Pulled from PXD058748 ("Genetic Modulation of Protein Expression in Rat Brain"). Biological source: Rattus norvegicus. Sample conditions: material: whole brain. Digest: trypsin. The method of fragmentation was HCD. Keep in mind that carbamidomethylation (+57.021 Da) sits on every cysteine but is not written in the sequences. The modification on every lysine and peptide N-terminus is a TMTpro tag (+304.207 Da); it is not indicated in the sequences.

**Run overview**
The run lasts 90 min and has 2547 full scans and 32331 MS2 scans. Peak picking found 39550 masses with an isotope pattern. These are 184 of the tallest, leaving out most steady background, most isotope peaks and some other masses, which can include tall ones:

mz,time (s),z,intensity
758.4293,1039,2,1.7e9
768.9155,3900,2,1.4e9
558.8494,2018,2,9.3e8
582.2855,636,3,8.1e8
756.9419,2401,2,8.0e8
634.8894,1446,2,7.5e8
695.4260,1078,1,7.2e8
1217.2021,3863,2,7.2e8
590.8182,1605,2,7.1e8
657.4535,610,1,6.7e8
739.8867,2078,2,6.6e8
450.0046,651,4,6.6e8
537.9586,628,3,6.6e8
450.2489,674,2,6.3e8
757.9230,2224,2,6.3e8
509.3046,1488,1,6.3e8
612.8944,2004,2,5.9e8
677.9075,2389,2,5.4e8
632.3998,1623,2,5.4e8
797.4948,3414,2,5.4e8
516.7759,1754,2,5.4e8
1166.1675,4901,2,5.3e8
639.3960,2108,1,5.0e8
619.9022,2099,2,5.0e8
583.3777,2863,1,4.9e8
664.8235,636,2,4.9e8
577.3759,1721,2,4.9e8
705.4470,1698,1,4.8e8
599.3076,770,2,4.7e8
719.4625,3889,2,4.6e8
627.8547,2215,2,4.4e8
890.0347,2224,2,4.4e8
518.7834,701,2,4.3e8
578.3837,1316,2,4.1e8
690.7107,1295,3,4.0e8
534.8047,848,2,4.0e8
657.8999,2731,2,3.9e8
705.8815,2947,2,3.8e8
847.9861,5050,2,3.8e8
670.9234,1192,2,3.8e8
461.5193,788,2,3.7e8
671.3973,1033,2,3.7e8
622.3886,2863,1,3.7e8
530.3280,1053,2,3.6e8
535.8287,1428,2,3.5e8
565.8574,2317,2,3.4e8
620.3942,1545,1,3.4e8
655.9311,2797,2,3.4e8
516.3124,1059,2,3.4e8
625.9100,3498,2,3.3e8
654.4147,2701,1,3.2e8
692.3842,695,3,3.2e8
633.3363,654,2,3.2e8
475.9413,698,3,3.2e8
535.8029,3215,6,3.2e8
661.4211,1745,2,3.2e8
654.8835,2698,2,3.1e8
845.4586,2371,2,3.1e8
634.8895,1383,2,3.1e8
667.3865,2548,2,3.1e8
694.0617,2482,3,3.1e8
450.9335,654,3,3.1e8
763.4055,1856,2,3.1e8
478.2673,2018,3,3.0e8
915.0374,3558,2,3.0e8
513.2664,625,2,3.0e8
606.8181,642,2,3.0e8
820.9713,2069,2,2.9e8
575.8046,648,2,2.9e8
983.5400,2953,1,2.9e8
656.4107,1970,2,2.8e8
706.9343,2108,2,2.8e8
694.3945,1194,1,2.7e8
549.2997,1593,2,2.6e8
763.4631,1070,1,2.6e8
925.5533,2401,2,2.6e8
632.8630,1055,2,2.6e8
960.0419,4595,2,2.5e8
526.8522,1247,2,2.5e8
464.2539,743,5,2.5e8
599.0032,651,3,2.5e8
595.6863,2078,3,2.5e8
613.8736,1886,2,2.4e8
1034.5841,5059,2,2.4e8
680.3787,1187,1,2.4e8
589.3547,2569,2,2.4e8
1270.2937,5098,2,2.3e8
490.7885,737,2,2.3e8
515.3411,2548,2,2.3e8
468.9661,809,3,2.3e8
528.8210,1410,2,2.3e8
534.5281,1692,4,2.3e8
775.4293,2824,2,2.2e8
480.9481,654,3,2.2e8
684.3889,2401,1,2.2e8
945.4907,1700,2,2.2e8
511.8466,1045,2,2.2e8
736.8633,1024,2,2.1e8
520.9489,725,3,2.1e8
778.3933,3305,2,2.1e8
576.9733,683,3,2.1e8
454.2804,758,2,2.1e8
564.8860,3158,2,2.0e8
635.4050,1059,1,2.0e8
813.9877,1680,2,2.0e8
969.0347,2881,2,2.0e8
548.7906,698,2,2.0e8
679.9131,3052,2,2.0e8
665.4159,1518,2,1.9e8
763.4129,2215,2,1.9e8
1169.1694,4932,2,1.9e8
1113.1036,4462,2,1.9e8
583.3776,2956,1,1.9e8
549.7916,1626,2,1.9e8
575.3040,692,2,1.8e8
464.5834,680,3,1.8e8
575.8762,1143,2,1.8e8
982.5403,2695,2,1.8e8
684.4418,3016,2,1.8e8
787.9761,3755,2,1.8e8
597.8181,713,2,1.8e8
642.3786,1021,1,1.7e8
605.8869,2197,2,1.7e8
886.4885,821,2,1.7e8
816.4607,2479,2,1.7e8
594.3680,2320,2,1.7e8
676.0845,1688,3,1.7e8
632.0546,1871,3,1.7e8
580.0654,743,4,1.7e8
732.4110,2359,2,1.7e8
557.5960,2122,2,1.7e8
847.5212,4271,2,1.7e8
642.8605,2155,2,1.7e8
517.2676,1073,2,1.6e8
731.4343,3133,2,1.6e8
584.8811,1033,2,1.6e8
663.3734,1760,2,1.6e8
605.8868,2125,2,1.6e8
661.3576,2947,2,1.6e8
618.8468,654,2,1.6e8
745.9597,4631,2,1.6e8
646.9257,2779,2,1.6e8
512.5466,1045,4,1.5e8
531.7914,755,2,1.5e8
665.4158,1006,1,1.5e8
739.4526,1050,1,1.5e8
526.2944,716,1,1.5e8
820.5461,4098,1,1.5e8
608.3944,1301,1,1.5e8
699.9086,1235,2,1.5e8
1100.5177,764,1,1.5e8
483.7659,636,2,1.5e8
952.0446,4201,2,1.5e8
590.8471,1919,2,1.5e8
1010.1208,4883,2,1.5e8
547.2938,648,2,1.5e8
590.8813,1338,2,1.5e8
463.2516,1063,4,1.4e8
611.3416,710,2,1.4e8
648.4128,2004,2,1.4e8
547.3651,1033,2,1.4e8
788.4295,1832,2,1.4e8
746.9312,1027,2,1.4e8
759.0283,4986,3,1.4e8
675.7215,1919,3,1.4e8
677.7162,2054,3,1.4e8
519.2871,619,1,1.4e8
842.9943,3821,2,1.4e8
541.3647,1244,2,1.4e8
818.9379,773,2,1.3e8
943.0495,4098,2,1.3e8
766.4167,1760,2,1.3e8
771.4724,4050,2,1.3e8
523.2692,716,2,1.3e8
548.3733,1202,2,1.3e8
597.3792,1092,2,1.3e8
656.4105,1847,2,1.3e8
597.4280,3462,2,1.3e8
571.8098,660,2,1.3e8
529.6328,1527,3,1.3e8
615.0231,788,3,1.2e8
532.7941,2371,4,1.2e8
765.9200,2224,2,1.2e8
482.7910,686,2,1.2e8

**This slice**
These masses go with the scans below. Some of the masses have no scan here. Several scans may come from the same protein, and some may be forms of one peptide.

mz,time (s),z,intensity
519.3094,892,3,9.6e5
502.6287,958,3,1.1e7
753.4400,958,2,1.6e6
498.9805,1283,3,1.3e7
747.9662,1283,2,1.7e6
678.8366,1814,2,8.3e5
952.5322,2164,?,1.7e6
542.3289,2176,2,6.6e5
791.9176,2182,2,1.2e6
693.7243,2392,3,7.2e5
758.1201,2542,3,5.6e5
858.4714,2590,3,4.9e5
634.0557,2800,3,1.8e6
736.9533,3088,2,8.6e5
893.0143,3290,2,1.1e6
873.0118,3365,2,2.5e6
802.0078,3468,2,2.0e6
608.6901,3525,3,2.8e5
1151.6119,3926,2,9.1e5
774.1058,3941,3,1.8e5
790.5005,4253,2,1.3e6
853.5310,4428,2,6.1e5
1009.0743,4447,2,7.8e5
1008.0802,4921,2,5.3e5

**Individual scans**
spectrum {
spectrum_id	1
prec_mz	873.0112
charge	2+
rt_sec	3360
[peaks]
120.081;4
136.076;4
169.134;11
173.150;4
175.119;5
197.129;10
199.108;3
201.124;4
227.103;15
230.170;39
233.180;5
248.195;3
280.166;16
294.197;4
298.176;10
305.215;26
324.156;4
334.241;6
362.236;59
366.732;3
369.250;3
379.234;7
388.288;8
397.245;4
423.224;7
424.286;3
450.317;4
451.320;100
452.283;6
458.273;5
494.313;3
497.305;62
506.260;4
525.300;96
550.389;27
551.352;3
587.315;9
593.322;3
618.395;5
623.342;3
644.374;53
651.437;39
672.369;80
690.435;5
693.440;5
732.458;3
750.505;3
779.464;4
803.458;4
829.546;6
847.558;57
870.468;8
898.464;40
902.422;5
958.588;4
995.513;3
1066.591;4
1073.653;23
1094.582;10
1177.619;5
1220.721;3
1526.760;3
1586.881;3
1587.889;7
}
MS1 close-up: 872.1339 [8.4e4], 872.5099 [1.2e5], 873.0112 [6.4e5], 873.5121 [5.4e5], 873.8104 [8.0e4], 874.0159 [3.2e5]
Identified fragments: {"451.320": "y1 +K", "550.389": "y2 +V", "651.437": "y3 +T", "750.505": "y4 +V", "847.558": "y5 +P", "424.286": "y5^2", "1073.653": "y7 +PE", "1220.721": "y8 +F", "362.236": "b1 +G", "525.300": "b2 +Y", "672.369": "b3 +F", "898.464": "b5 +PE", "995.513": "b6 +P", "1094.582": "b7 +V", "829.546": "y5-H2O", "958.588": "y6-H2O", "1177.619": "b8-H2O", "334.241": "a1", "497.305": "a2", "644.374": "a3", "870.468": "a5", "1066.591": "a7", "169.134": "int. PV-CO", "197.129": "int. PV", "199.108": "int. PE-CO", "201.124": "int. VT", "227.103": "int. PE", "280.166": "int. PVT-H2O", "298.176": "int. PVT", "324.156": "int. PEP", "397.245": "int. PVTV", "423.224": "int. PEPV", "623.342": "int. PEPVTV", "120.081": "F immonium", "136.076": "Y immonium", "305.215": "whole tag"}
Possible identities:
1. GYFPEPVTVK (99%)
From: Ig gamma-2C chain C region (P20762)

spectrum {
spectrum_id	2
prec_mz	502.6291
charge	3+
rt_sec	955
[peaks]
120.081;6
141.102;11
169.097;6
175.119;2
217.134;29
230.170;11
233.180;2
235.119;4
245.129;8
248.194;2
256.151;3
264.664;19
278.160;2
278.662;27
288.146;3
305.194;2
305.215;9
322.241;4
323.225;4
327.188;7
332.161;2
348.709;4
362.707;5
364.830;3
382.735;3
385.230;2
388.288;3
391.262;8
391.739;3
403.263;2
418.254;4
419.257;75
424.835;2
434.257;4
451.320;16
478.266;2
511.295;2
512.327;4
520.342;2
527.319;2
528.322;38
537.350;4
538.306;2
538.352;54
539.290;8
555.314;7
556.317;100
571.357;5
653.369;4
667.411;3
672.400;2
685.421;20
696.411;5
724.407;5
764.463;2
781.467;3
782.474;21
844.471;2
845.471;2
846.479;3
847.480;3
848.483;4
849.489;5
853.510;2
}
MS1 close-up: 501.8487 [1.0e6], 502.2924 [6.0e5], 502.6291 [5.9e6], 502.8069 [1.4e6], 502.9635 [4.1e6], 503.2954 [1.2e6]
Identified fragments: {"451.320": "y1 +K", "538.352": "y2 +S", "685.421": "y3 +F", "782.474": "y4 +P", "391.739": "y4^2", "853.510": "y5 +A", "419.257": "b1 +N", "556.317": "b2 +H", "278.662": "b2^2", "653.369": "b3 +P", "327.188": "b3^2", "724.407": "b4 +A", "362.707": "b4^2", "520.342": "y2-H2O", "667.411": "y3-H2O", "764.463": "y4-H2O", "382.735": "y4-H2O^2", "418.254": "y5-H2O^2", "538.306": "b2-H2O", "539.290": "b2-NH3", "391.262": "a1", "528.322": "a2", "696.411": "a4", "141.102": "int. PA-CO", "169.097": "int. PA", "217.134": "int. PF-CO", "235.119": "int. HP", "245.129": "int. PF", "332.161": "int. PFS", "120.081": "F immonium", "305.215": "whole tag"}
Possible identities:
1. NHPAPFSK (99%)
From: Heat shock 70 kDa protein 4L (Hspa4l, F7F2F3)

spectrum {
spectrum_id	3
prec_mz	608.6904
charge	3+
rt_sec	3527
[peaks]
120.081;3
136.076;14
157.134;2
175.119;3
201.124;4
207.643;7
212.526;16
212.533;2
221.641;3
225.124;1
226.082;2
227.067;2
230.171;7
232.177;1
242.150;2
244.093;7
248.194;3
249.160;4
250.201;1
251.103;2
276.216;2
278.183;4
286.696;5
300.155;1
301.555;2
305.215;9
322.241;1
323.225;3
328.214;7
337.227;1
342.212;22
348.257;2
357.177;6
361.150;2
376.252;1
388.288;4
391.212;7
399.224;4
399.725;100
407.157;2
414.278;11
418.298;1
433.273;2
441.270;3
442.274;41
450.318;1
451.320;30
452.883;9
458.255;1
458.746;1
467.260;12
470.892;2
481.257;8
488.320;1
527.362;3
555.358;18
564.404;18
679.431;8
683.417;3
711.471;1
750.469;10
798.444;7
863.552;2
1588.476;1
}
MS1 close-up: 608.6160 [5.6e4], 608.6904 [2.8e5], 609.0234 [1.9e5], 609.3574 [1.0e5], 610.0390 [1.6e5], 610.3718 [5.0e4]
Identified fragments: {"451.320": "y1 +K", "564.404": "y2 +L", "679.431": "y3 +D", "750.469": "y4 +A", "863.552": "y5 +L", "442.274": "b1 +H", "221.641": "b1^2", "555.358": "b2 +L", "278.183": "b2^2", "683.417": "b3 +Q", "342.212": "b3^2", "798.444": "b4 +D", "399.725": "b4^2", "481.257": "b5^2 +Y", "391.212": "b4-NH3^2", "414.278": "a1", "527.362": "a2", "242.150": "int. LQ", "244.093": "int. QD", "300.155": "int. LAD", "357.177": "int. LQD", "407.157": "int. QDY", "136.076": "Y immonium", "305.215": "whole tag"}
Possible identities:
1. HLQDYLADLK (99%)
From: Dynamin-binding protein (Dnmbp, M0R4F8)

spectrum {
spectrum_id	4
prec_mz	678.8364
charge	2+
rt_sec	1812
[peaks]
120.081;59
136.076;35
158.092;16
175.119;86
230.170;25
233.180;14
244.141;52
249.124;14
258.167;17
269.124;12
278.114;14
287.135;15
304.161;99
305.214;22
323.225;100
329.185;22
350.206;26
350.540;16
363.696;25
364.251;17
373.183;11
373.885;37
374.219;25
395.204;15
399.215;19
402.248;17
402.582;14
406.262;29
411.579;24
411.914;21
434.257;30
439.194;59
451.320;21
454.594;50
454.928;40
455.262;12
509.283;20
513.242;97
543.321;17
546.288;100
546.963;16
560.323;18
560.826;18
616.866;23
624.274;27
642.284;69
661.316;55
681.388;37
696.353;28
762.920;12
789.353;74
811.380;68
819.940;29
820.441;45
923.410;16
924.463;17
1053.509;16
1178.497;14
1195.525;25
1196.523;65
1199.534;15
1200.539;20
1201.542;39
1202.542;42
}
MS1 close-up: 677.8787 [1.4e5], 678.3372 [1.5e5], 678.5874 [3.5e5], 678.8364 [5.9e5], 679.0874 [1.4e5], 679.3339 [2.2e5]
Identified fragments: {"175.119": "y1 +R", "304.161": "y2 +E", "546.288": "y4 +LE", "661.316": "y5 +D", "923.410": "y7 +FD", "434.257": "b1 +E", "696.353": "b3 +FD", "811.380": "b4 +D", "924.463": "b5 +L", "1053.509": "b6 +E", "158.092": "y1-NH3", "287.135": "y2-NH3", "406.262": "a1", "120.081": "F immonium", "305.214": "whole tag"}
Possible identities:
1. EFDDLEER (99%)
From: Rho guanine nucleotide exchange factor 37 (Arhgef37, A1IGU3)

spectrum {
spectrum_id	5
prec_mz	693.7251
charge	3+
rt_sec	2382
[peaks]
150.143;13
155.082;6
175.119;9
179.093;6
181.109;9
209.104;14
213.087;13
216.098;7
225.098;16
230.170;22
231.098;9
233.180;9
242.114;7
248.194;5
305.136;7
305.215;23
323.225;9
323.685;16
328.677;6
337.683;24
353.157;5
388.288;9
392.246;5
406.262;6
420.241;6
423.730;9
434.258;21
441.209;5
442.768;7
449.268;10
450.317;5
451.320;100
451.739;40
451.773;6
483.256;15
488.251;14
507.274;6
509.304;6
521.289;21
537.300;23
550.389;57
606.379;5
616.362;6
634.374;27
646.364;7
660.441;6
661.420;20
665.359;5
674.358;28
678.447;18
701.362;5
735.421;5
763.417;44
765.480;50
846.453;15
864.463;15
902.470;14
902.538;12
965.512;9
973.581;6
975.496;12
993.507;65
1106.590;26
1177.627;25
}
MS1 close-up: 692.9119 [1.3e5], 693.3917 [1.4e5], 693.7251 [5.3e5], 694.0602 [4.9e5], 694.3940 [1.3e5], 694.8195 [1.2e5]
Identified fragments: {"451.320": "y1 +K", "550.389": "y2 +V", "678.447": "y3 +Q", "765.480": "y4 +S", "902.538": "y5 +H", "451.773": "y5^2", "973.581": "y6 +A", "434.258": "b1 +E", "521.289": "b2 +S", "634.374": "b3 +L", "763.417": "b4 +E", "864.463": "b5 +T", "993.507": "b6 +E", "1106.590": "b7 +I", "1177.627": "b8 +A", "701.362": "b10^2 +HS", "660.441": "y3-H2O", "661.420": "y3-NH3", "442.768": "y5-H2O^2", "616.362": "b3-H2O", "846.453": "b5-H2O", "975.496": "b6-H2O", "406.262": "a1", "606.379": "a3", "735.421": "a4", "965.512": "a6", "181.109": "int. AH-CO", "209.104": "int. AH", "213.087": "int. ET-H2O", "216.098": "int. SQ", "225.098": "int. HS", "231.098": "int. ET", "353.157": "int. HSQ", "305.215": "whole tag"}
Possible identities:
1. ESLETEIAHSQVK (99%)
From: Intraflagellar transport 74 homolog (Chlamydomonas) (Ift74, F7FIM8)

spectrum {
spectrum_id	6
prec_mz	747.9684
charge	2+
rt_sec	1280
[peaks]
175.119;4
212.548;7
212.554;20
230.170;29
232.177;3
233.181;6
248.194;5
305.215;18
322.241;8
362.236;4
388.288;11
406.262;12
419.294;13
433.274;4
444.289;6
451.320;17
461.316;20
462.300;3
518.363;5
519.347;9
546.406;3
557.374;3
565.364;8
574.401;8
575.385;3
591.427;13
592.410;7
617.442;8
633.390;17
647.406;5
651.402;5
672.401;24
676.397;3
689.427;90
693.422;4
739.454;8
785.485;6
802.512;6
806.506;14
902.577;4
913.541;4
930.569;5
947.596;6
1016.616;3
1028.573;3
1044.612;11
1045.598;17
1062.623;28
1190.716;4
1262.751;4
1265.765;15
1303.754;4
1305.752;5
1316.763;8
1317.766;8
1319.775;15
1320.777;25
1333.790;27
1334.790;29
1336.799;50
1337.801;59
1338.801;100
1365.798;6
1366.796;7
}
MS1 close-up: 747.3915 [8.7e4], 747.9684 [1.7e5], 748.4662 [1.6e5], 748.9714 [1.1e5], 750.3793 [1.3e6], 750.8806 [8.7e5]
Identified fragments: {"451.320": "y1 +K", "565.364": "y2 +N", "693.422": "y3 +Q", "806.506": "y4 +I", "461.316": "b1 +R", "574.401": "b2 +L", "689.427": "b3 +D", "802.512": "b4 +I", "930.569": "b5 +Q", "1044.612": "b6 +N", "676.397": "y3-NH3", "1016.616": "y6-H2O", "557.374": "b2-NH3", "672.401": "b3-NH3", "785.485": "b4-NH3", "913.541": "b5-NH3", "546.406": "a2", "902.577": "a5", "739.454": "parent-NH3^2", "305.215": "whole tag"}
Possible identities:
1. RLDIQNK (99%)
From: Transcriptional regulator protein Pur-beta (Purb, Q68A21)

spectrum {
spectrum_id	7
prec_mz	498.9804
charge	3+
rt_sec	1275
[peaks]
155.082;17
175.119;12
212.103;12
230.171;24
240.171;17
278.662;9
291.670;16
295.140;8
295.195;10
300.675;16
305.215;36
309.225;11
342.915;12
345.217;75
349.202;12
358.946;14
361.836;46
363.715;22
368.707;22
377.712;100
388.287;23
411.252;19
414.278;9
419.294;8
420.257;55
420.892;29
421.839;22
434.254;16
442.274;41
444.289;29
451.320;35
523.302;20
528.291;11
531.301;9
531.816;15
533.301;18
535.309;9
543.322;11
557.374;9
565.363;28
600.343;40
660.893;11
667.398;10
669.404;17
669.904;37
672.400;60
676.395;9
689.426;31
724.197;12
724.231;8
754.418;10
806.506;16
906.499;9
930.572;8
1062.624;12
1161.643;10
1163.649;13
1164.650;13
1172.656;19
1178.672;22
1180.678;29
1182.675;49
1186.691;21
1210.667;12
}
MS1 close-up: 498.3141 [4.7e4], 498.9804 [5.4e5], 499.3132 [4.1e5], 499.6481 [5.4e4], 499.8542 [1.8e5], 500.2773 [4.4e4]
The same neutral mass as scan 6, in a different charge state and at about the same time. The peaks in common include scan 6's b3, b5, y1, y2 and y4.
Identified fragments: {"451.320": "y1 +K", "565.363": "y2 +N", "806.506": "y4 +IQ", "689.426": "b3 +RLD", "345.217": "b3^2", "930.572": "b5 +IQ", "676.395": "y3-NH3", "557.374": "b2-NH3", "672.400": "b3-NH3", "305.215": "whole tag"}
Possible identities:
1. RLDIQNK (70%)
2. something else (30%)
From: Transcriptional regulator protein Pur-beta (Purb, Q68A21), if the peptide is right

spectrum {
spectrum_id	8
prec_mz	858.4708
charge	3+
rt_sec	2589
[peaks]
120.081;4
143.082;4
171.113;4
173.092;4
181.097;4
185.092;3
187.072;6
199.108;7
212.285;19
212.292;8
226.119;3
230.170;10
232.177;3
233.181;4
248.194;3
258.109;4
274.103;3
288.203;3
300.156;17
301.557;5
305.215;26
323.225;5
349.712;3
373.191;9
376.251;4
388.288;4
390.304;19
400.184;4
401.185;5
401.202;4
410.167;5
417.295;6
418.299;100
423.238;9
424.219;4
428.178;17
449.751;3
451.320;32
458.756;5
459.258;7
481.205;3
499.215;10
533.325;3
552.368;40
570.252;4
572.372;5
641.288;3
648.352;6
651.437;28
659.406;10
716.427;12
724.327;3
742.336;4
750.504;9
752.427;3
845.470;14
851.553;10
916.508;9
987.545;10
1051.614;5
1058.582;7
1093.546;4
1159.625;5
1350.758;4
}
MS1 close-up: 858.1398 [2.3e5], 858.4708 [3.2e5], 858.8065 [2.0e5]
Identified fragments: {"451.320": "y1 +K", "552.368": "y2 +T", "651.437": "y3 +V", "750.504": "y4 +V", "851.553": "y5 +T", "418.299": "b1 +L", "572.372": "b3 +PG", "659.406": "b4 +S", "716.427": "b5 +G", "845.470": "b6 +E", "916.508": "b7 +A", "987.545": "b8 +A", "1058.582": "b9 +A", "1159.625": "b10 +T", "1051.614": "y7-H2O", "1350.758": "y10-CH4SO", "390.304": "a1", "143.082": "int. AA", "171.113": "int. TP-CO", "173.092": "int. AT", "181.097": "int. TP-H2O", "187.072": "int. GE", "199.108": "int. TP", "258.109": "int. GEA", "274.103": "int. SGE", "300.156": "int. TPT", "428.178": "int. PGSGE", "499.215": "int. PGSGEA", "305.215": "whole tag"}
Possible identities:
1. LPGSGEAAATPTM(ox)SMTVVTK (70%)
2. LPGSGEAAATPTMSM(ox)TVVTK (20%)
These differ only in where the modification sits.
From: Phosphofurin acidic cluster sorting protein 2 (Pacs2, D3ZJG4)

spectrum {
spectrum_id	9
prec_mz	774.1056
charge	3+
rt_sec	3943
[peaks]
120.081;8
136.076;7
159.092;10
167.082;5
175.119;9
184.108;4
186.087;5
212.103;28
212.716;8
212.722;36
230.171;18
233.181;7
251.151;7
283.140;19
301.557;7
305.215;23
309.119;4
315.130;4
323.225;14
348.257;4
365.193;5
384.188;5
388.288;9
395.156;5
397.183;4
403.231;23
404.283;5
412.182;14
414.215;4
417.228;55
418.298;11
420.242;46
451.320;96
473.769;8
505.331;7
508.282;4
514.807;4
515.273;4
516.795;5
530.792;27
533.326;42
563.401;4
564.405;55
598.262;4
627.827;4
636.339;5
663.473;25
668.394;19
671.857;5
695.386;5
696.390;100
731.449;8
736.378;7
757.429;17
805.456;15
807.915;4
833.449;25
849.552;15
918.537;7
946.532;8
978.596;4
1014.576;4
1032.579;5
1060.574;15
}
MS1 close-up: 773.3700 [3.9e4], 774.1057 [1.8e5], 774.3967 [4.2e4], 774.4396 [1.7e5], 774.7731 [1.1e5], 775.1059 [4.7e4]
Identified fragments: {"451.320": "y1 +K", "564.405": "y2 +I", "663.473": "y3 +V", "849.552": "y4 +W", "978.596": "y5 +E", "420.242": "b1 +D", "533.326": "b2 +L", "696.390": "b3 +Y", "833.449": "b4 +H", "417.228": "b4^2", "946.532": "b5 +L", "473.769": "b5^2", "1060.574": "b6 +N", "530.792": "b6^2", "636.339": "b8^2 +PN", "671.857": "b9^2 +A", "736.378": "b10^2 +E", "627.827": "b8-NH3^2", "505.331": "a2", "668.394": "a3", "805.456": "a4", "918.537": "a5", "1032.579": "a6", "184.108": "int. NP-CO", "186.087": "int. NA", "212.103": "int. NP", "251.151": "int. HL", "283.140": "int. PNA", "315.130": "int. NAE", "365.193": "int. HLN", "397.183": "int. NPNA", "412.182": "int. PNAE", "414.215": "int. LYH", "598.262": "int. PNAEW", "136.076": "Y immonium", "159.092": "W immonium", "305.215": "whole tag"}
Possible identities:
1. DLYHLNPNAEWVIK (99%)
From: Rho GTPase-activating protein 18 (Arhgap18, A6JPF6)

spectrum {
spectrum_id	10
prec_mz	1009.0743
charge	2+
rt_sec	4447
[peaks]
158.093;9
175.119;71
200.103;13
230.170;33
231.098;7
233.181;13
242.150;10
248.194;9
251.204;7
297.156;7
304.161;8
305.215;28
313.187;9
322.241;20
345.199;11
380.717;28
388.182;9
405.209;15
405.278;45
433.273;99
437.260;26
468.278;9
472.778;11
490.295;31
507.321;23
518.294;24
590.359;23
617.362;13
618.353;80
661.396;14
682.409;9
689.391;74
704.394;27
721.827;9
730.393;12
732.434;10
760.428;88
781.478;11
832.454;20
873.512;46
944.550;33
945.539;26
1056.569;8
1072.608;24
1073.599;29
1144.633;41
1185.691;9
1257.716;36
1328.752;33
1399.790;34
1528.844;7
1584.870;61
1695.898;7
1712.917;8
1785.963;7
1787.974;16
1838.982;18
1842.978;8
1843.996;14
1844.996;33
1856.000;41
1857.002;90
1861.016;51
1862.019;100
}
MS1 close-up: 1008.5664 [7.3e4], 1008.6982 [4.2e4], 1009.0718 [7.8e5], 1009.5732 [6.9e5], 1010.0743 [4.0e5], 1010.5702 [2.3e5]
Identified fragments: {"175.119": "y1 +R", "304.161": "y2 +E", "405.209": "y3 +T", "518.294": "y4 +L", "617.362": "y5 +V", "704.394": "y6 +S", "832.454": "y7 +Q", "945.539": "y8 +L", "1073.599": "y9 +Q", "1144.633": "y10 +A", "1257.716": "y11 +L", "1328.752": "y12 +A", "1399.790": "y13 +A", "1584.870": "y15 +GQ", "433.273": "b1 +Q", "490.295": "b2 +G", "618.353": "b3 +Q", "689.391": "b4 +A", "760.428": "b5 +A", "873.512": "b6 +L", "944.550": "b7 +A", "1072.608": "b8 +Q", "1185.691": "b9 +L", "158.093": "y1-NH3", "388.182": "y3-NH3", "1056.569": "y9-NH3", "405.278": "a1", "590.359": "a3", "661.396": "a4", "732.434": "a5", "200.103": "int. QA", "231.098": "int. TE", "242.150": "int. QL", "313.187": "int. LAQ", "305.215": "whole tag"}
Possible identities:
1. QGQAALAQLQSVLTER (99%)
From: Tubulin-specific chaperone C (Tbcc, M0R7S2)

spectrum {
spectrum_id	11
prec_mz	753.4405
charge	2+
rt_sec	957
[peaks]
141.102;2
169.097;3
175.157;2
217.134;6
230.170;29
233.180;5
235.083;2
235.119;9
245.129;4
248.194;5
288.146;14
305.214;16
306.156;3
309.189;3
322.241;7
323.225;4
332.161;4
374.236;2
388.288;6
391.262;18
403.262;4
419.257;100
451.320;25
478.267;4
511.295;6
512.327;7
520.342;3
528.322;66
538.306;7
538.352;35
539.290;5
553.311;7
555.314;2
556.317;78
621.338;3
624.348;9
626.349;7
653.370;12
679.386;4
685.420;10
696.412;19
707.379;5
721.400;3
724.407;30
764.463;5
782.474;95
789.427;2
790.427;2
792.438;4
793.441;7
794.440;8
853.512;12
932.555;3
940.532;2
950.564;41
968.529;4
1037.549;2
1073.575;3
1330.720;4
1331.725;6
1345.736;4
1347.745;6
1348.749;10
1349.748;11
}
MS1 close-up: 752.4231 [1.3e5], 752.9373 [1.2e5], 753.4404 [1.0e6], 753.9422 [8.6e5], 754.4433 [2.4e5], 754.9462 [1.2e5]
Same neutral mass as scan 2, in a different charge state and at about the same time. Recurring here: that scan's b2, b3, b4, y1, y2, y3, y4 and y5.
Identified fragments: {"451.320": "y1 +K", "538.352": "y2 +S", "685.420": "y3 +F", "782.474": "y4 +P", "853.512": "y5 +A", "950.564": "y6 +P", "419.257": "b1 +N", "556.317": "b2 +H", "653.370": "b3 +P", "724.407": "b4 +A", "968.529": "b6 +PF", "520.342": "y2-H2O", "764.463": "y4-H2O", "932.555": "y6-H2O", "538.306": "b2-H2O", "539.290": "b2-NH3", "707.379": "b4-NH3", "1037.549": "b7-H2O", "391.262": "a1", "528.322": "a2", "696.412": "a4", "940.532": "a6", "141.102": "int. PA-CO", "169.097": "int. PA", "217.134": "int. PF-CO", "235.119": "int. HP", "245.129": "int. PF", "306.156": "int. HPA", "332.161": "int. PFS", "305.214": "whole tag"}
Possible identities:
1. NHPAPFSK (99%)
From: Heat shock 70 kDa protein 4L (Hspa4l, F7F2F3)

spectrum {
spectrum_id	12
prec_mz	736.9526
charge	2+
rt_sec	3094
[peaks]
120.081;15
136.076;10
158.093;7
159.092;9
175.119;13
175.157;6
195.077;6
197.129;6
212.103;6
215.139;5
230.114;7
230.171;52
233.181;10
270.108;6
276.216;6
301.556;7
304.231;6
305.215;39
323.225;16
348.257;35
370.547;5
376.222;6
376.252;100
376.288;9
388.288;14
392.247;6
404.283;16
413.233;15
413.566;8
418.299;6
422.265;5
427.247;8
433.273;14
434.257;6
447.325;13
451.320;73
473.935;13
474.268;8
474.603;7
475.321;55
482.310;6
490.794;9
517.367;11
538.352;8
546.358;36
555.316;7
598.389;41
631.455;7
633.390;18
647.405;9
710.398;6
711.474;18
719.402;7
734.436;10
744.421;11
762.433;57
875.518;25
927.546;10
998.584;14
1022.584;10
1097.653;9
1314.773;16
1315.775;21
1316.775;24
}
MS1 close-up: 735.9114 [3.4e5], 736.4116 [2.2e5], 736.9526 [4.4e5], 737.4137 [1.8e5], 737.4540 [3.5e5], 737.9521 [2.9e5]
Identified fragments: {"451.320": "y1 +K", "598.389": "y2 +F", "711.474": "y3 +I", "927.546": "y5 +SE", "998.584": "y6 +A", "1097.653": "y7 +V", "376.252": "b1 +A", "475.321": "b2 +V", "546.358": "b3 +A", "633.390": "b4 +S", "762.433": "b5 +E", "875.518": "b6 +I", "1022.584": "b7 +F", "490.794": "y6-H2O^2", "744.421": "b5-H2O", "348.257": "a1", "447.325": "a2", "734.436": "a5", "120.081": "F immonium", "305.215": "whole tag"}
Possible identities:
1. AVASEIFK (99%)
From: Unconventional myosin-Ic (Myo1c, Q63355)

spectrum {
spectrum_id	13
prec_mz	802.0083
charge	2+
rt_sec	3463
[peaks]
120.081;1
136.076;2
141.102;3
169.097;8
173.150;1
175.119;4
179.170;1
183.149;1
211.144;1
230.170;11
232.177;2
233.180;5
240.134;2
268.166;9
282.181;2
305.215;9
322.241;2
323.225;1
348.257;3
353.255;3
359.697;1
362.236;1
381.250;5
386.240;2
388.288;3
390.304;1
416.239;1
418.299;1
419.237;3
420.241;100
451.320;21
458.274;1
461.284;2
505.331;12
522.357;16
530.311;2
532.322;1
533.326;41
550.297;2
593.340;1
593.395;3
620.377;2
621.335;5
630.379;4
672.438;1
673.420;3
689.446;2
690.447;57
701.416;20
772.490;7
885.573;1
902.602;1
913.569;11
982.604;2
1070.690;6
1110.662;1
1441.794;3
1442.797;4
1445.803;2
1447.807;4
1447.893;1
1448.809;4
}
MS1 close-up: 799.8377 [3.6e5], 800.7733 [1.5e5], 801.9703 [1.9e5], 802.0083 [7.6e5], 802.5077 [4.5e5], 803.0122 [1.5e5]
Identified fragments: {"451.320": "y1 +K", "522.357": "y2 +A", "593.395": "y3 +A", "690.447": "y4 +P", "902.602": "y6 +VL", "1070.690": "y8 +PA", "420.241": "b1 +D", "533.326": "b2 +I", "630.379": "b3 +P", "701.416": "b4 +A", "913.569": "b6 +VL", "672.438": "y4-H2O", "673.420": "y4-NH3", "885.573": "y6-NH3", "505.331": "a2", "141.102": "int. PA-CO", "169.097": "int. PA", "183.149": "int. IP-CO", "211.144": "int. IP", "240.134": "int. PAA", "268.166": "int. PAV", "282.181": "int. IPA", "381.250": "int. IPAV", "305.215": "whole tag"}
Possible identities:
1. DIPAVLPAAK (99%)
From: Protein YIPF3 (Yipf3, Q6TUD4)

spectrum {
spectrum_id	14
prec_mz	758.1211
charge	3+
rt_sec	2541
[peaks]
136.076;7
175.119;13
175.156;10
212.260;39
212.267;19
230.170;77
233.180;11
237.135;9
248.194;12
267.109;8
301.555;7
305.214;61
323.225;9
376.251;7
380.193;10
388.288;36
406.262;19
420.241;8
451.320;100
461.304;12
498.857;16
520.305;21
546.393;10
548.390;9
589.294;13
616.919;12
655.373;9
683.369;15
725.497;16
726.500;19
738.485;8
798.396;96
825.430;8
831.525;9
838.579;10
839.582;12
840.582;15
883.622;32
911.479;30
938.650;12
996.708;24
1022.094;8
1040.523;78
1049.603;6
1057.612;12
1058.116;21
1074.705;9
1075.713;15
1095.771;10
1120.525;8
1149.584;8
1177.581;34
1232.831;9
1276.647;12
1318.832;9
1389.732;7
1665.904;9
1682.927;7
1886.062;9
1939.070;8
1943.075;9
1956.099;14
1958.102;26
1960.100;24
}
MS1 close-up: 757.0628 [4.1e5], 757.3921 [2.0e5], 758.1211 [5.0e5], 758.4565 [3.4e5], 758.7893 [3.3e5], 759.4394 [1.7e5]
Identified fragments: {"451.320": "y1 +K", "883.622": "y2 +K", "996.708": "y3 +I", "498.857": "y3^2", "1095.771": "y4 +V", "548.390": "y4^2", "1232.831": "y5 +H", "616.919": "y5^2", "406.262": "b1 +T", "520.305": "b2 +N", "683.369": "b3 +Y", "798.396": "b4 +D", "911.479": "b5 +I", "1040.523": "b6 +E", "1177.581": "b7 +H", "589.294": "b7^2", "1276.647": "b8 +V", "1389.732": "b9 +I", "655.373": "a3", "1149.584": "a7", "237.135": "int. HV", "267.109": "int. EH", "380.193": "int. IEH", "546.393": "int. IK", "136.076": "Y immonium", "305.214": "whole tag"}
Possible identities:
1. TNYDIEHVIKK (99%)
From: Annexin A6 (Anxa6, P48037)

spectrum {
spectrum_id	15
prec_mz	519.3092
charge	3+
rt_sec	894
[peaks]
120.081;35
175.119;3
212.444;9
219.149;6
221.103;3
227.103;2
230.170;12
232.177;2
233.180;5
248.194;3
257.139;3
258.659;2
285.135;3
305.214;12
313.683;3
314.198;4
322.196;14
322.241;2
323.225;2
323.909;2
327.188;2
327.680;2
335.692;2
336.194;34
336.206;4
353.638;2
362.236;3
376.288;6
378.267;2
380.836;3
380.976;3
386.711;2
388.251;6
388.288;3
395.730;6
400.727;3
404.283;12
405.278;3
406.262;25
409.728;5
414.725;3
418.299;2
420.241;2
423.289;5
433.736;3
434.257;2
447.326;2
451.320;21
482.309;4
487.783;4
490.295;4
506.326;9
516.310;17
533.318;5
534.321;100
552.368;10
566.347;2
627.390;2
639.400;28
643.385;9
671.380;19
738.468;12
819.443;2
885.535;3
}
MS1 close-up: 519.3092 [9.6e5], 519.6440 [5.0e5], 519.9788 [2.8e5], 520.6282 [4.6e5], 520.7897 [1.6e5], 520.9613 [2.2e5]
Identified fragments: {"451.320": "y1 +K", "552.368": "y2 +T", "639.400": "y3 +S", "738.468": "y4 +V", "885.535": "y5 +F", "406.262": "b1 +T", "534.321": "b2 +Q", "671.380": "b3 +H", "336.194": "b3^2", "409.728": "b4^2 +F", "516.310": "b2-H2O", "327.188": "b3-H2O^2", "327.680": "b3-NH3^2", "378.267": "a1", "506.326": "a2", "643.385": "a3", "257.139": "int. HF-CO", "285.135": "int. HF", "120.081": "F immonium", "305.214": "whole tag"}
Possible identities:
1. TQHFVSTK (99%)
From: Tissue alpha-L-fucosidase (Fuca1, P17164)

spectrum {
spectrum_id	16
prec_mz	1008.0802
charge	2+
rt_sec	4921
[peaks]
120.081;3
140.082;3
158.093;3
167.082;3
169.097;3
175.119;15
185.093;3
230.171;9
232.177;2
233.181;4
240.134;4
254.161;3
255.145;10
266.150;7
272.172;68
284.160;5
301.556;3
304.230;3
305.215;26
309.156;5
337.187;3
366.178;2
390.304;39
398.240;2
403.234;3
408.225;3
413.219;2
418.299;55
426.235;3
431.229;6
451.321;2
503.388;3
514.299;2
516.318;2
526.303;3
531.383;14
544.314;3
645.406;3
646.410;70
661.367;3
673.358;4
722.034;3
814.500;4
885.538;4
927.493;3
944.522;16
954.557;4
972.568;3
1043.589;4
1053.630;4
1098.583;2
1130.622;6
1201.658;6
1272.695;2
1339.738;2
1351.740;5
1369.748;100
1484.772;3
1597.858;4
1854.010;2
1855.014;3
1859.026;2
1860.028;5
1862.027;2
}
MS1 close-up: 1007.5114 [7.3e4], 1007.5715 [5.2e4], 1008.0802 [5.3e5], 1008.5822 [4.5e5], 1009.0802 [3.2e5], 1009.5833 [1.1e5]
Identified fragments: {"175.119": "y1 +R", "272.172": "y2 +P", "514.299": "y4 +IE", "661.367": "y5 +F", "944.522": "y8 +PSV", "1043.589": "y9 +V", "1130.622": "y10 +S", "1201.658": "y11 +A", "1272.695": "y12 +A", "1369.748": "y13 +P", "1484.772": "y14 +D", "1597.858": "y15 +L", "418.299": "b1 +I", "531.383": "b2 +L", "646.410": "b3 +D", "814.500": "b5 +PA", "885.538": "b6 +A", "972.568": "b7 +S", "158.093": "y1-NH3", "254.161": "y2-H2O", "255.145": "y2-NH3", "927.493": "y8-NH3", "1351.740": "y13-H2O", "954.557": "b7-H2O", "1053.630": "b8-H2O", "390.304": "a1", "503.388": "a2", "167.082": "int. PS-H2O", "169.097": "int. PA", "185.093": "int. PS", "240.134": "int. PAA", "266.150": "int. SVP-H2O", "284.160": "int. SVP", "426.235": "int. PAASV", "431.229": "int. PSVF", "544.314": "int. PSVFI", "673.358": "int. PSVFIE", "120.081": "F immonium", "305.215": "whole tag"}
Possible identities:
1. ILDPAASVPSVFIEPR (99%)
From: KIAA1549 homolog (Kiaa1549, D3Z9D0)

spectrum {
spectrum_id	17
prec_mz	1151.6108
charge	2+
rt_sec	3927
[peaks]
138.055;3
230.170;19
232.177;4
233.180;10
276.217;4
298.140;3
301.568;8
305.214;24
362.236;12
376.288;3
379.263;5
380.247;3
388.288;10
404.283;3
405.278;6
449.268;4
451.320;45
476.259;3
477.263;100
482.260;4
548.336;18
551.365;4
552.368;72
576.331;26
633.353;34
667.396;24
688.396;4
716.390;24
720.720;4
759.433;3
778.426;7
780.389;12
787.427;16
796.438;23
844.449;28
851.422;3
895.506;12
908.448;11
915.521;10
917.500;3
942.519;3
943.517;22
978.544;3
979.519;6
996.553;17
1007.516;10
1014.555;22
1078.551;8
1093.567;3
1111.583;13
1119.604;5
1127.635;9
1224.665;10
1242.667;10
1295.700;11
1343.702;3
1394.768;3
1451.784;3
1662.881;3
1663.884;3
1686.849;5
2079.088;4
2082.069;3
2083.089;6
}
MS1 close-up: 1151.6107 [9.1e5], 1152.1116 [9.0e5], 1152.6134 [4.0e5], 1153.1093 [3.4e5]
Identified fragments: {"451.320": "y1 +K", "552.368": "y2 +T", "667.396": "y3 +D", "796.438": "y4 +E", "895.506": "y5 +V", "996.553": "y6 +T", "1111.583": "y7 +D", "1224.665": "y8 +I", "1295.700": "y9 +A", "1394.768": "y10 +V", "1451.784": "y11 +G", "362.236": "b1 +G", "477.263": "b2 +D", "576.331": "b3 +V", "633.353": "b4 +G", "780.389": "b5 +M(ox)", "851.422": "b6 +A", "908.448": "b7 +G", "1007.516": "b8 +V", "1078.551": "b9 +A", "778.426": "y4-H2O", "978.544": "y6-H2O", "979.519": "y6-NH3", "1093.567": "y7-H2O", "1662.881": "y14-CH4SO", "716.390": "b5-CH4SO", "787.427": "b6-CH4SO", "844.449": "b7-CH4SO", "943.517": "b8-CH4SO", "1014.555": "b9-CH4SO", "1127.635": "b10-CH4SO", "1242.667": "b11-CH4SO", "1686.849": "b15-CH4SO", "449.268": "a2", "548.336": "a3", "1119.604": "parent-CH4SO^2", "305.214": "whole tag", "1663.884": "y14-CH4SO+i"}
Possible identities:
1. GDVGM(ox)AGVAIDTVEDTK (99%)
From: Methylmalonyl-CoA mutase, mitochondrial (Mmut, D3ZKG1)

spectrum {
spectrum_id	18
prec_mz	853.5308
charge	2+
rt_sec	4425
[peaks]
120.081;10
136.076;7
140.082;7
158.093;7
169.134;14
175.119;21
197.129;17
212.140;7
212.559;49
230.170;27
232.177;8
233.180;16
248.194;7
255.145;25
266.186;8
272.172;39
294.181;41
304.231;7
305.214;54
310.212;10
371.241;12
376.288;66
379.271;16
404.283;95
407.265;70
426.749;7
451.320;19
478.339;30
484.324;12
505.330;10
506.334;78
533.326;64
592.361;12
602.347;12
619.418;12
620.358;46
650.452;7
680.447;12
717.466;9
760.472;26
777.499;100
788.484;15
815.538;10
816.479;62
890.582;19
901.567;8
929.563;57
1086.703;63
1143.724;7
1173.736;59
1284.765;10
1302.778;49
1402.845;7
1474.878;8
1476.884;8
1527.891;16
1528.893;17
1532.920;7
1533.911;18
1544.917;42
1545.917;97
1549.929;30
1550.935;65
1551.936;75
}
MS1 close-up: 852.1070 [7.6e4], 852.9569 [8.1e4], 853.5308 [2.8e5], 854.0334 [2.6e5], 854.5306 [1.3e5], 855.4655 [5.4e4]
Identified fragments: {"175.119": "y1 +R", "272.172": "y2 +P", "371.241": "y3 +V", "484.324": "y4 +L", "680.447": "y6 +PV", "777.499": "y7 +P", "890.582": "y8 +L", "1086.703": "y10 +PV", "1173.736": "y11 +S", "1302.778": "y12 +E", "404.283": "b1 +V", "533.326": "b2 +E", "620.358": "b3 +S", "816.479": "b5 +PV", "929.563": "b6 +L", "158.093": "y1-NH3", "255.145": "y2-NH3", "760.472": "y7-NH3", "1284.765": "y12-H2O", "602.347": "b3-H2O", "376.288": "a1", "505.330": "a2", "592.361": "a3", "788.484": "a5", "901.567": "a6", "169.134": "int. PV-CO", "197.129": "int. PV", "294.181": "int. PPV", "310.212": "int. PVL", "407.265": "int. PVLP", "506.334": "int. PPVLV", "305.214": "whole tag"}
Possible identities:
1. VESPVLPPVLVPR (99%)
From: Mothers against decapentaplegic homolog 5 (Smad5, Q9R1V3) (or a close relative)

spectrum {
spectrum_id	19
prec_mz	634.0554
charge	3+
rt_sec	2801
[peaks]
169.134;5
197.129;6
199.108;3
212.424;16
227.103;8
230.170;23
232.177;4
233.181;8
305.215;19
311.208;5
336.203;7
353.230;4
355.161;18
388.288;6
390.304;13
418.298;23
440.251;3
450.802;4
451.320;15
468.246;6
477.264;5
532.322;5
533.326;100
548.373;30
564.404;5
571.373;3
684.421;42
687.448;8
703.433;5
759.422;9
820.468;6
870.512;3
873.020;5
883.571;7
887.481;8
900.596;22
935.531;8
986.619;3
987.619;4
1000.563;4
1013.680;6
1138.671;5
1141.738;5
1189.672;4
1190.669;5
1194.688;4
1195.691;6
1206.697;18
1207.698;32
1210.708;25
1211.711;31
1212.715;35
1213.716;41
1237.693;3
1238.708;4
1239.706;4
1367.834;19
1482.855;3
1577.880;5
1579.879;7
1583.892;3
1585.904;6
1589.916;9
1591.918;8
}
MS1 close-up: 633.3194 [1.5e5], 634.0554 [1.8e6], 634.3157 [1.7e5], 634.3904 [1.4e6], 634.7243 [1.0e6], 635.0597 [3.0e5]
Identified fragments: {"451.320": "y1 +K", "548.373": "y2 +P", "900.596": "y5 +PVR", "450.802": "y5^2", "1013.680": "y6 +L", "1141.738": "y7 +Q", "571.373": "y7^2", "1367.834": "y9 +PE", "684.421": "y9^2", "1482.855": "y10 +D", "418.298": "b1 +L", "533.326": "b2 +D", "759.422": "b4 +PE", "887.481": "b5 +Q", "1000.563": "b6 +L", "687.448": "y3-NH3", "883.571": "y5-NH3", "390.304": "a1", "169.134": "int. PV-CO", "197.129": "int. PV", "199.108": "int. PE-CO", "227.103": "int. PE", "353.230": "int. PVR", "355.161": "int. PEQ", "468.246": "int. PEQL", "305.215": "whole tag"}
Possible identities:
1. LDPEQLPVRPK (99%)
From: CD2-associated protein (Cd2ap, F1LRS8)

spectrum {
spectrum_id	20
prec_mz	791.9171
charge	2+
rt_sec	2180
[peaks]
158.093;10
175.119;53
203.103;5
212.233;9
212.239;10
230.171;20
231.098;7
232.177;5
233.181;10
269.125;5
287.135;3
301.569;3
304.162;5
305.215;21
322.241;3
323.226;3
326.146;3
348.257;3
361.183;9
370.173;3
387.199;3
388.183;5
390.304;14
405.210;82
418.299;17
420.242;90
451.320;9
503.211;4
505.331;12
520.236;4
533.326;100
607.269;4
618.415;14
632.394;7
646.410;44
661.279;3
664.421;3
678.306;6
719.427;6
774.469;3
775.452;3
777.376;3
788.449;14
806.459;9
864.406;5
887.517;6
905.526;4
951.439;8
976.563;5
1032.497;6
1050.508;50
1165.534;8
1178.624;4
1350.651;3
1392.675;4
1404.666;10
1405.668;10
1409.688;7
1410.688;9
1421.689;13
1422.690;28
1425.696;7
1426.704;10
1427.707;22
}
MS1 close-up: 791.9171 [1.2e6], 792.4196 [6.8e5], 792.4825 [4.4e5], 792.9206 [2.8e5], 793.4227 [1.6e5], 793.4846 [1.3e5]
Identified fragments: {"175.119": "y1 +R", "304.162": "y2 +E", "405.210": "y3 +T", "520.236": "y4 +D", "607.269": "y5 +S", "678.306": "y6 +A", "777.376": "y7 +V", "864.406": "y8 +S", "951.439": "y9 +S", "1050.508": "y10 +V", "1165.534": "y11 +D", "418.299": "b1 +L", "533.326": "b2 +D", "632.394": "b3 +V", "719.427": "b4 +S", "806.459": "b5 +S", "905.526": "b6 +V", "976.563": "b7 +A", "1178.624": "b9 +SD", "158.093": "y1-NH3", "287.135": "y2-NH3", "387.199": "y3-H2O", "388.183": "y3-NH3", "503.211": "y4-NH3", "661.279": "y6-NH3", "1032.497": "y10-H2O", "788.449": "b5-H2O", "887.517": "b6-H2O", "390.304": "a1", "505.331": "a2", "203.103": "int. TE-CO", "231.098": "int. TE", "305.215": "whole tag"}
Possible identities:
1. LDVSSVASDTER (99%)
From: Lipopolysaccharide-responsive and beige-like anchor protein (Lrba, A0A0G2JYR4)

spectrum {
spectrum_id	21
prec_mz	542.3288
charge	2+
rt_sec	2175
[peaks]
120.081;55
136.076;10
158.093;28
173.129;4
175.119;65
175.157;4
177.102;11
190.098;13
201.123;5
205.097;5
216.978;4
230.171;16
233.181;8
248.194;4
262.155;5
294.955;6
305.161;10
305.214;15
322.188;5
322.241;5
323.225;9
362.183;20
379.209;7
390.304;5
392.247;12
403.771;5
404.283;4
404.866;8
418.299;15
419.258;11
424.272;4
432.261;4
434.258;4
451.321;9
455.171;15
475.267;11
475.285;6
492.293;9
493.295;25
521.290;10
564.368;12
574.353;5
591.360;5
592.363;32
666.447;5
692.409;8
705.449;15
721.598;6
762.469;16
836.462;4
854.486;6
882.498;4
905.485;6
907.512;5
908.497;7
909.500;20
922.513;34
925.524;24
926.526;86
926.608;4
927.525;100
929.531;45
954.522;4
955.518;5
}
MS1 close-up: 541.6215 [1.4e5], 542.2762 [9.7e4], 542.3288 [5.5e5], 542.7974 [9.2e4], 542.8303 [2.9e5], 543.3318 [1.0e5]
Identified fragments: {"175.119": "y1 +R", "322.188": "y2 +F", "379.209": "y3 +G", "492.293": "y4 +L", "591.360": "y5 +V", "692.409": "y6 +T", "392.247": "b1 +S", "493.295": "b2 +T", "592.363": "b3 +V", "705.449": "b4 +L", "762.469": "b5 +G", "158.093": "y1-NH3", "305.161": "y2-NH3", "362.183": "y3-NH3", "475.267": "y4-NH3", "475.285": "b2-H2O", "574.353": "b3-H2O", "564.368": "a3", "120.081": "F immonium", "305.214": "whole tag"}
Possible identities:
1. STVLGFR (99%)
From: D-amino-acid oxidase (Dao, O35078)

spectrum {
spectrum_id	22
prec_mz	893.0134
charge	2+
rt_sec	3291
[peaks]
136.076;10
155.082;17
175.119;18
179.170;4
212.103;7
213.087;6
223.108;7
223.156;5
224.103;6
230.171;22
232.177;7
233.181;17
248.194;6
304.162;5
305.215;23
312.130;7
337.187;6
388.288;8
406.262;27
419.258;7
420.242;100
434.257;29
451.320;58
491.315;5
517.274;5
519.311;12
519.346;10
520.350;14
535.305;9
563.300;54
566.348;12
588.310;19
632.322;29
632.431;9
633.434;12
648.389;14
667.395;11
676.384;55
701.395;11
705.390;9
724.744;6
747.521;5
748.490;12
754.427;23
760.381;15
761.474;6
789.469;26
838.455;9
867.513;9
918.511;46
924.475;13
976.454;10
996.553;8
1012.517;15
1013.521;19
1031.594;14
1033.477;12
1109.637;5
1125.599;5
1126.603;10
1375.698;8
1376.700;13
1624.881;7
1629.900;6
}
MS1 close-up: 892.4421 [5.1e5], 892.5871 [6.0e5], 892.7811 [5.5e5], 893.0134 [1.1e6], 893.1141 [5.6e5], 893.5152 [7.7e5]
Identified fragments: {"451.320": "y1 +K", "566.348": "y2 +D", "667.395": "y3 +T", "754.427": "y4 +S", "867.513": "y5 +I", "996.553": "y6 +E", "1109.637": "y7 +I", "434.257": "b1 +E", "563.300": "b2 +E", "676.384": "b3 +L", "789.469": "b4 +I", "918.511": "b5 +E", "1031.594": "b6 +I", "406.262": "a1", "535.305": "a2", "648.389": "a3", "761.474": "a4", "305.215": "whole tag"}
Possible identities:
1. EELIEISTDK (99%)
From: Zinc finger CCCH type containing 13 (Zc3h13, E9PSN4)

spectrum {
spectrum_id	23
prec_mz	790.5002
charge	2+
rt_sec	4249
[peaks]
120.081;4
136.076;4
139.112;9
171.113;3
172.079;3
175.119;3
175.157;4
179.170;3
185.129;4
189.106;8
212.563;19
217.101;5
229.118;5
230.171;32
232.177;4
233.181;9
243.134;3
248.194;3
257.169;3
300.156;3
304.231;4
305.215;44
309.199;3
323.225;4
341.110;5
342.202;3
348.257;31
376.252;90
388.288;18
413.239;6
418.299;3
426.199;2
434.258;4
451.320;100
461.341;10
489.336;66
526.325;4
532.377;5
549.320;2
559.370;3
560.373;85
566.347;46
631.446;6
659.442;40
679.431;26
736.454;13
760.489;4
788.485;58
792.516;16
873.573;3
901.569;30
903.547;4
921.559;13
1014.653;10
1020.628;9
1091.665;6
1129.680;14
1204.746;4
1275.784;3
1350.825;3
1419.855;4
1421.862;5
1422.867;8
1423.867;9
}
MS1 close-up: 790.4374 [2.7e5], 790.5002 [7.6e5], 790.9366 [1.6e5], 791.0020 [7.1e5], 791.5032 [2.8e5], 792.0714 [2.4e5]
Identified fragments: {"451.320": "y1 +K", "566.347": "y2 +D", "679.431": "y3 +L", "792.516": "y4 +L", "921.559": "y5 +E", "1020.628": "y6 +V", "1091.665": "y7 +A", "1204.746": "y8 +L", "376.252": "b1 +A", "489.336": "b2 +L", "560.373": "b3 +A", "659.442": "b4 +V", "788.485": "b5 +E", "901.569": "b6 +L", "1014.653": "b7 +L", "1129.680": "b8 +D", "549.320": "y2-NH3", "903.547": "y5-H2O", "348.257": "a1", "461.341": "a2", "532.377": "a3", "631.446": "a4", "760.489": "a5", "873.573": "a6", "171.113": "int. AV", "185.129": "int. LA", "229.118": "int. VE", "243.134": "int. EL", "300.156": "int. AVE", "342.202": "int. VEL", "413.239": "int. LAVE", "305.215": "whole tag"}
Possible identities:
1. ALAVELLDK (99%)
From: Mitogen-activated protein kinase kinase kinase kinase (Map4k5, A0A8I6AJ75)

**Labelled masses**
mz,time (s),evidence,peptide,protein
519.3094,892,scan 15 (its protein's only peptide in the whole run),TQHFVSTK,Fuca1 (rests on one peptide)
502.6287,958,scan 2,NHPAPFSK,Hspa4l
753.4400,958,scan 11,NHPAPFSK,Hspa4l
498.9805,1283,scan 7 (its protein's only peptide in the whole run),RLDIQNK (uncertain),"Purb, if the peptide is right (rests on one peptide)"
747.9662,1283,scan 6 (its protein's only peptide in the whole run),RLDIQNK,Purb (rests on one peptide)
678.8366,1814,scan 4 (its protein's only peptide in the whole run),EFDDLEER,Arhgef37 (rests on one peptide)
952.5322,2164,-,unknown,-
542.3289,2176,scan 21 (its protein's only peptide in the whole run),STVLGFR,Dao (rests on one peptide)
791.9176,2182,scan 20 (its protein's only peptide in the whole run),LDVSSVASDTER,Lrba (rests on one peptide)
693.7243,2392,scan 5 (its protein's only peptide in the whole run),ESLETEIAHSQVK,Ift74 (rests on one peptide)
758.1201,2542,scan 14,TNYDIEHVIKK,Anxa6
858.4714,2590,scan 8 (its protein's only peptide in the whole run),LPGSGEAAATPTM(ox)SMTVVTK (site uncertain),Pacs2 (rests on one peptide)
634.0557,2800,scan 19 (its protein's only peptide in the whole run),LDPEQLPVRPK,Cd2ap (rests on one peptide)
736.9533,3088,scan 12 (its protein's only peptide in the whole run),AVASEIFK,Myo1c (rests on one peptide)
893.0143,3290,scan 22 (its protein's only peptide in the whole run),EELIEISTDK,Zc3h13 (rests on one peptide)
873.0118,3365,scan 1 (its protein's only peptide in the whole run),GYFPEPVTVK,Ig gamma-2C chain C region (P20762) (rests on one peptide)
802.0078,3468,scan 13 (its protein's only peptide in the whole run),DIPAVLPAAK,Yipf3 (rests on one peptide)
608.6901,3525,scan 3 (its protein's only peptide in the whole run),HLQDYLADLK,Dnmbp (rests on one peptide)
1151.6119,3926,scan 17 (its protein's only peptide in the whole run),GDVGM(ox)AGVAIDTVEDTK,Mmut (rests on one peptide)
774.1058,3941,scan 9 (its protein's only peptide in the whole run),DLYHLNPNAEWVIK,Arhgap18 (rests on one peptide)
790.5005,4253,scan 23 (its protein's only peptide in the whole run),ALAVELLDK,Map4k5 (rests on one peptide)
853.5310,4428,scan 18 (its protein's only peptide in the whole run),VESPVLPPVLVPR,Smad5 (or a close relative) (rests on one peptide)
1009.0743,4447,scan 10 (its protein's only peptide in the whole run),QGQAALAQLQSVLTER,Tbcc (rests on one peptide)
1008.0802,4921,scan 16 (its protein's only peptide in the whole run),ILDPAASVPSVFIEPR,KIAA1549 homolog (D3Z9D0) (rests on one peptide)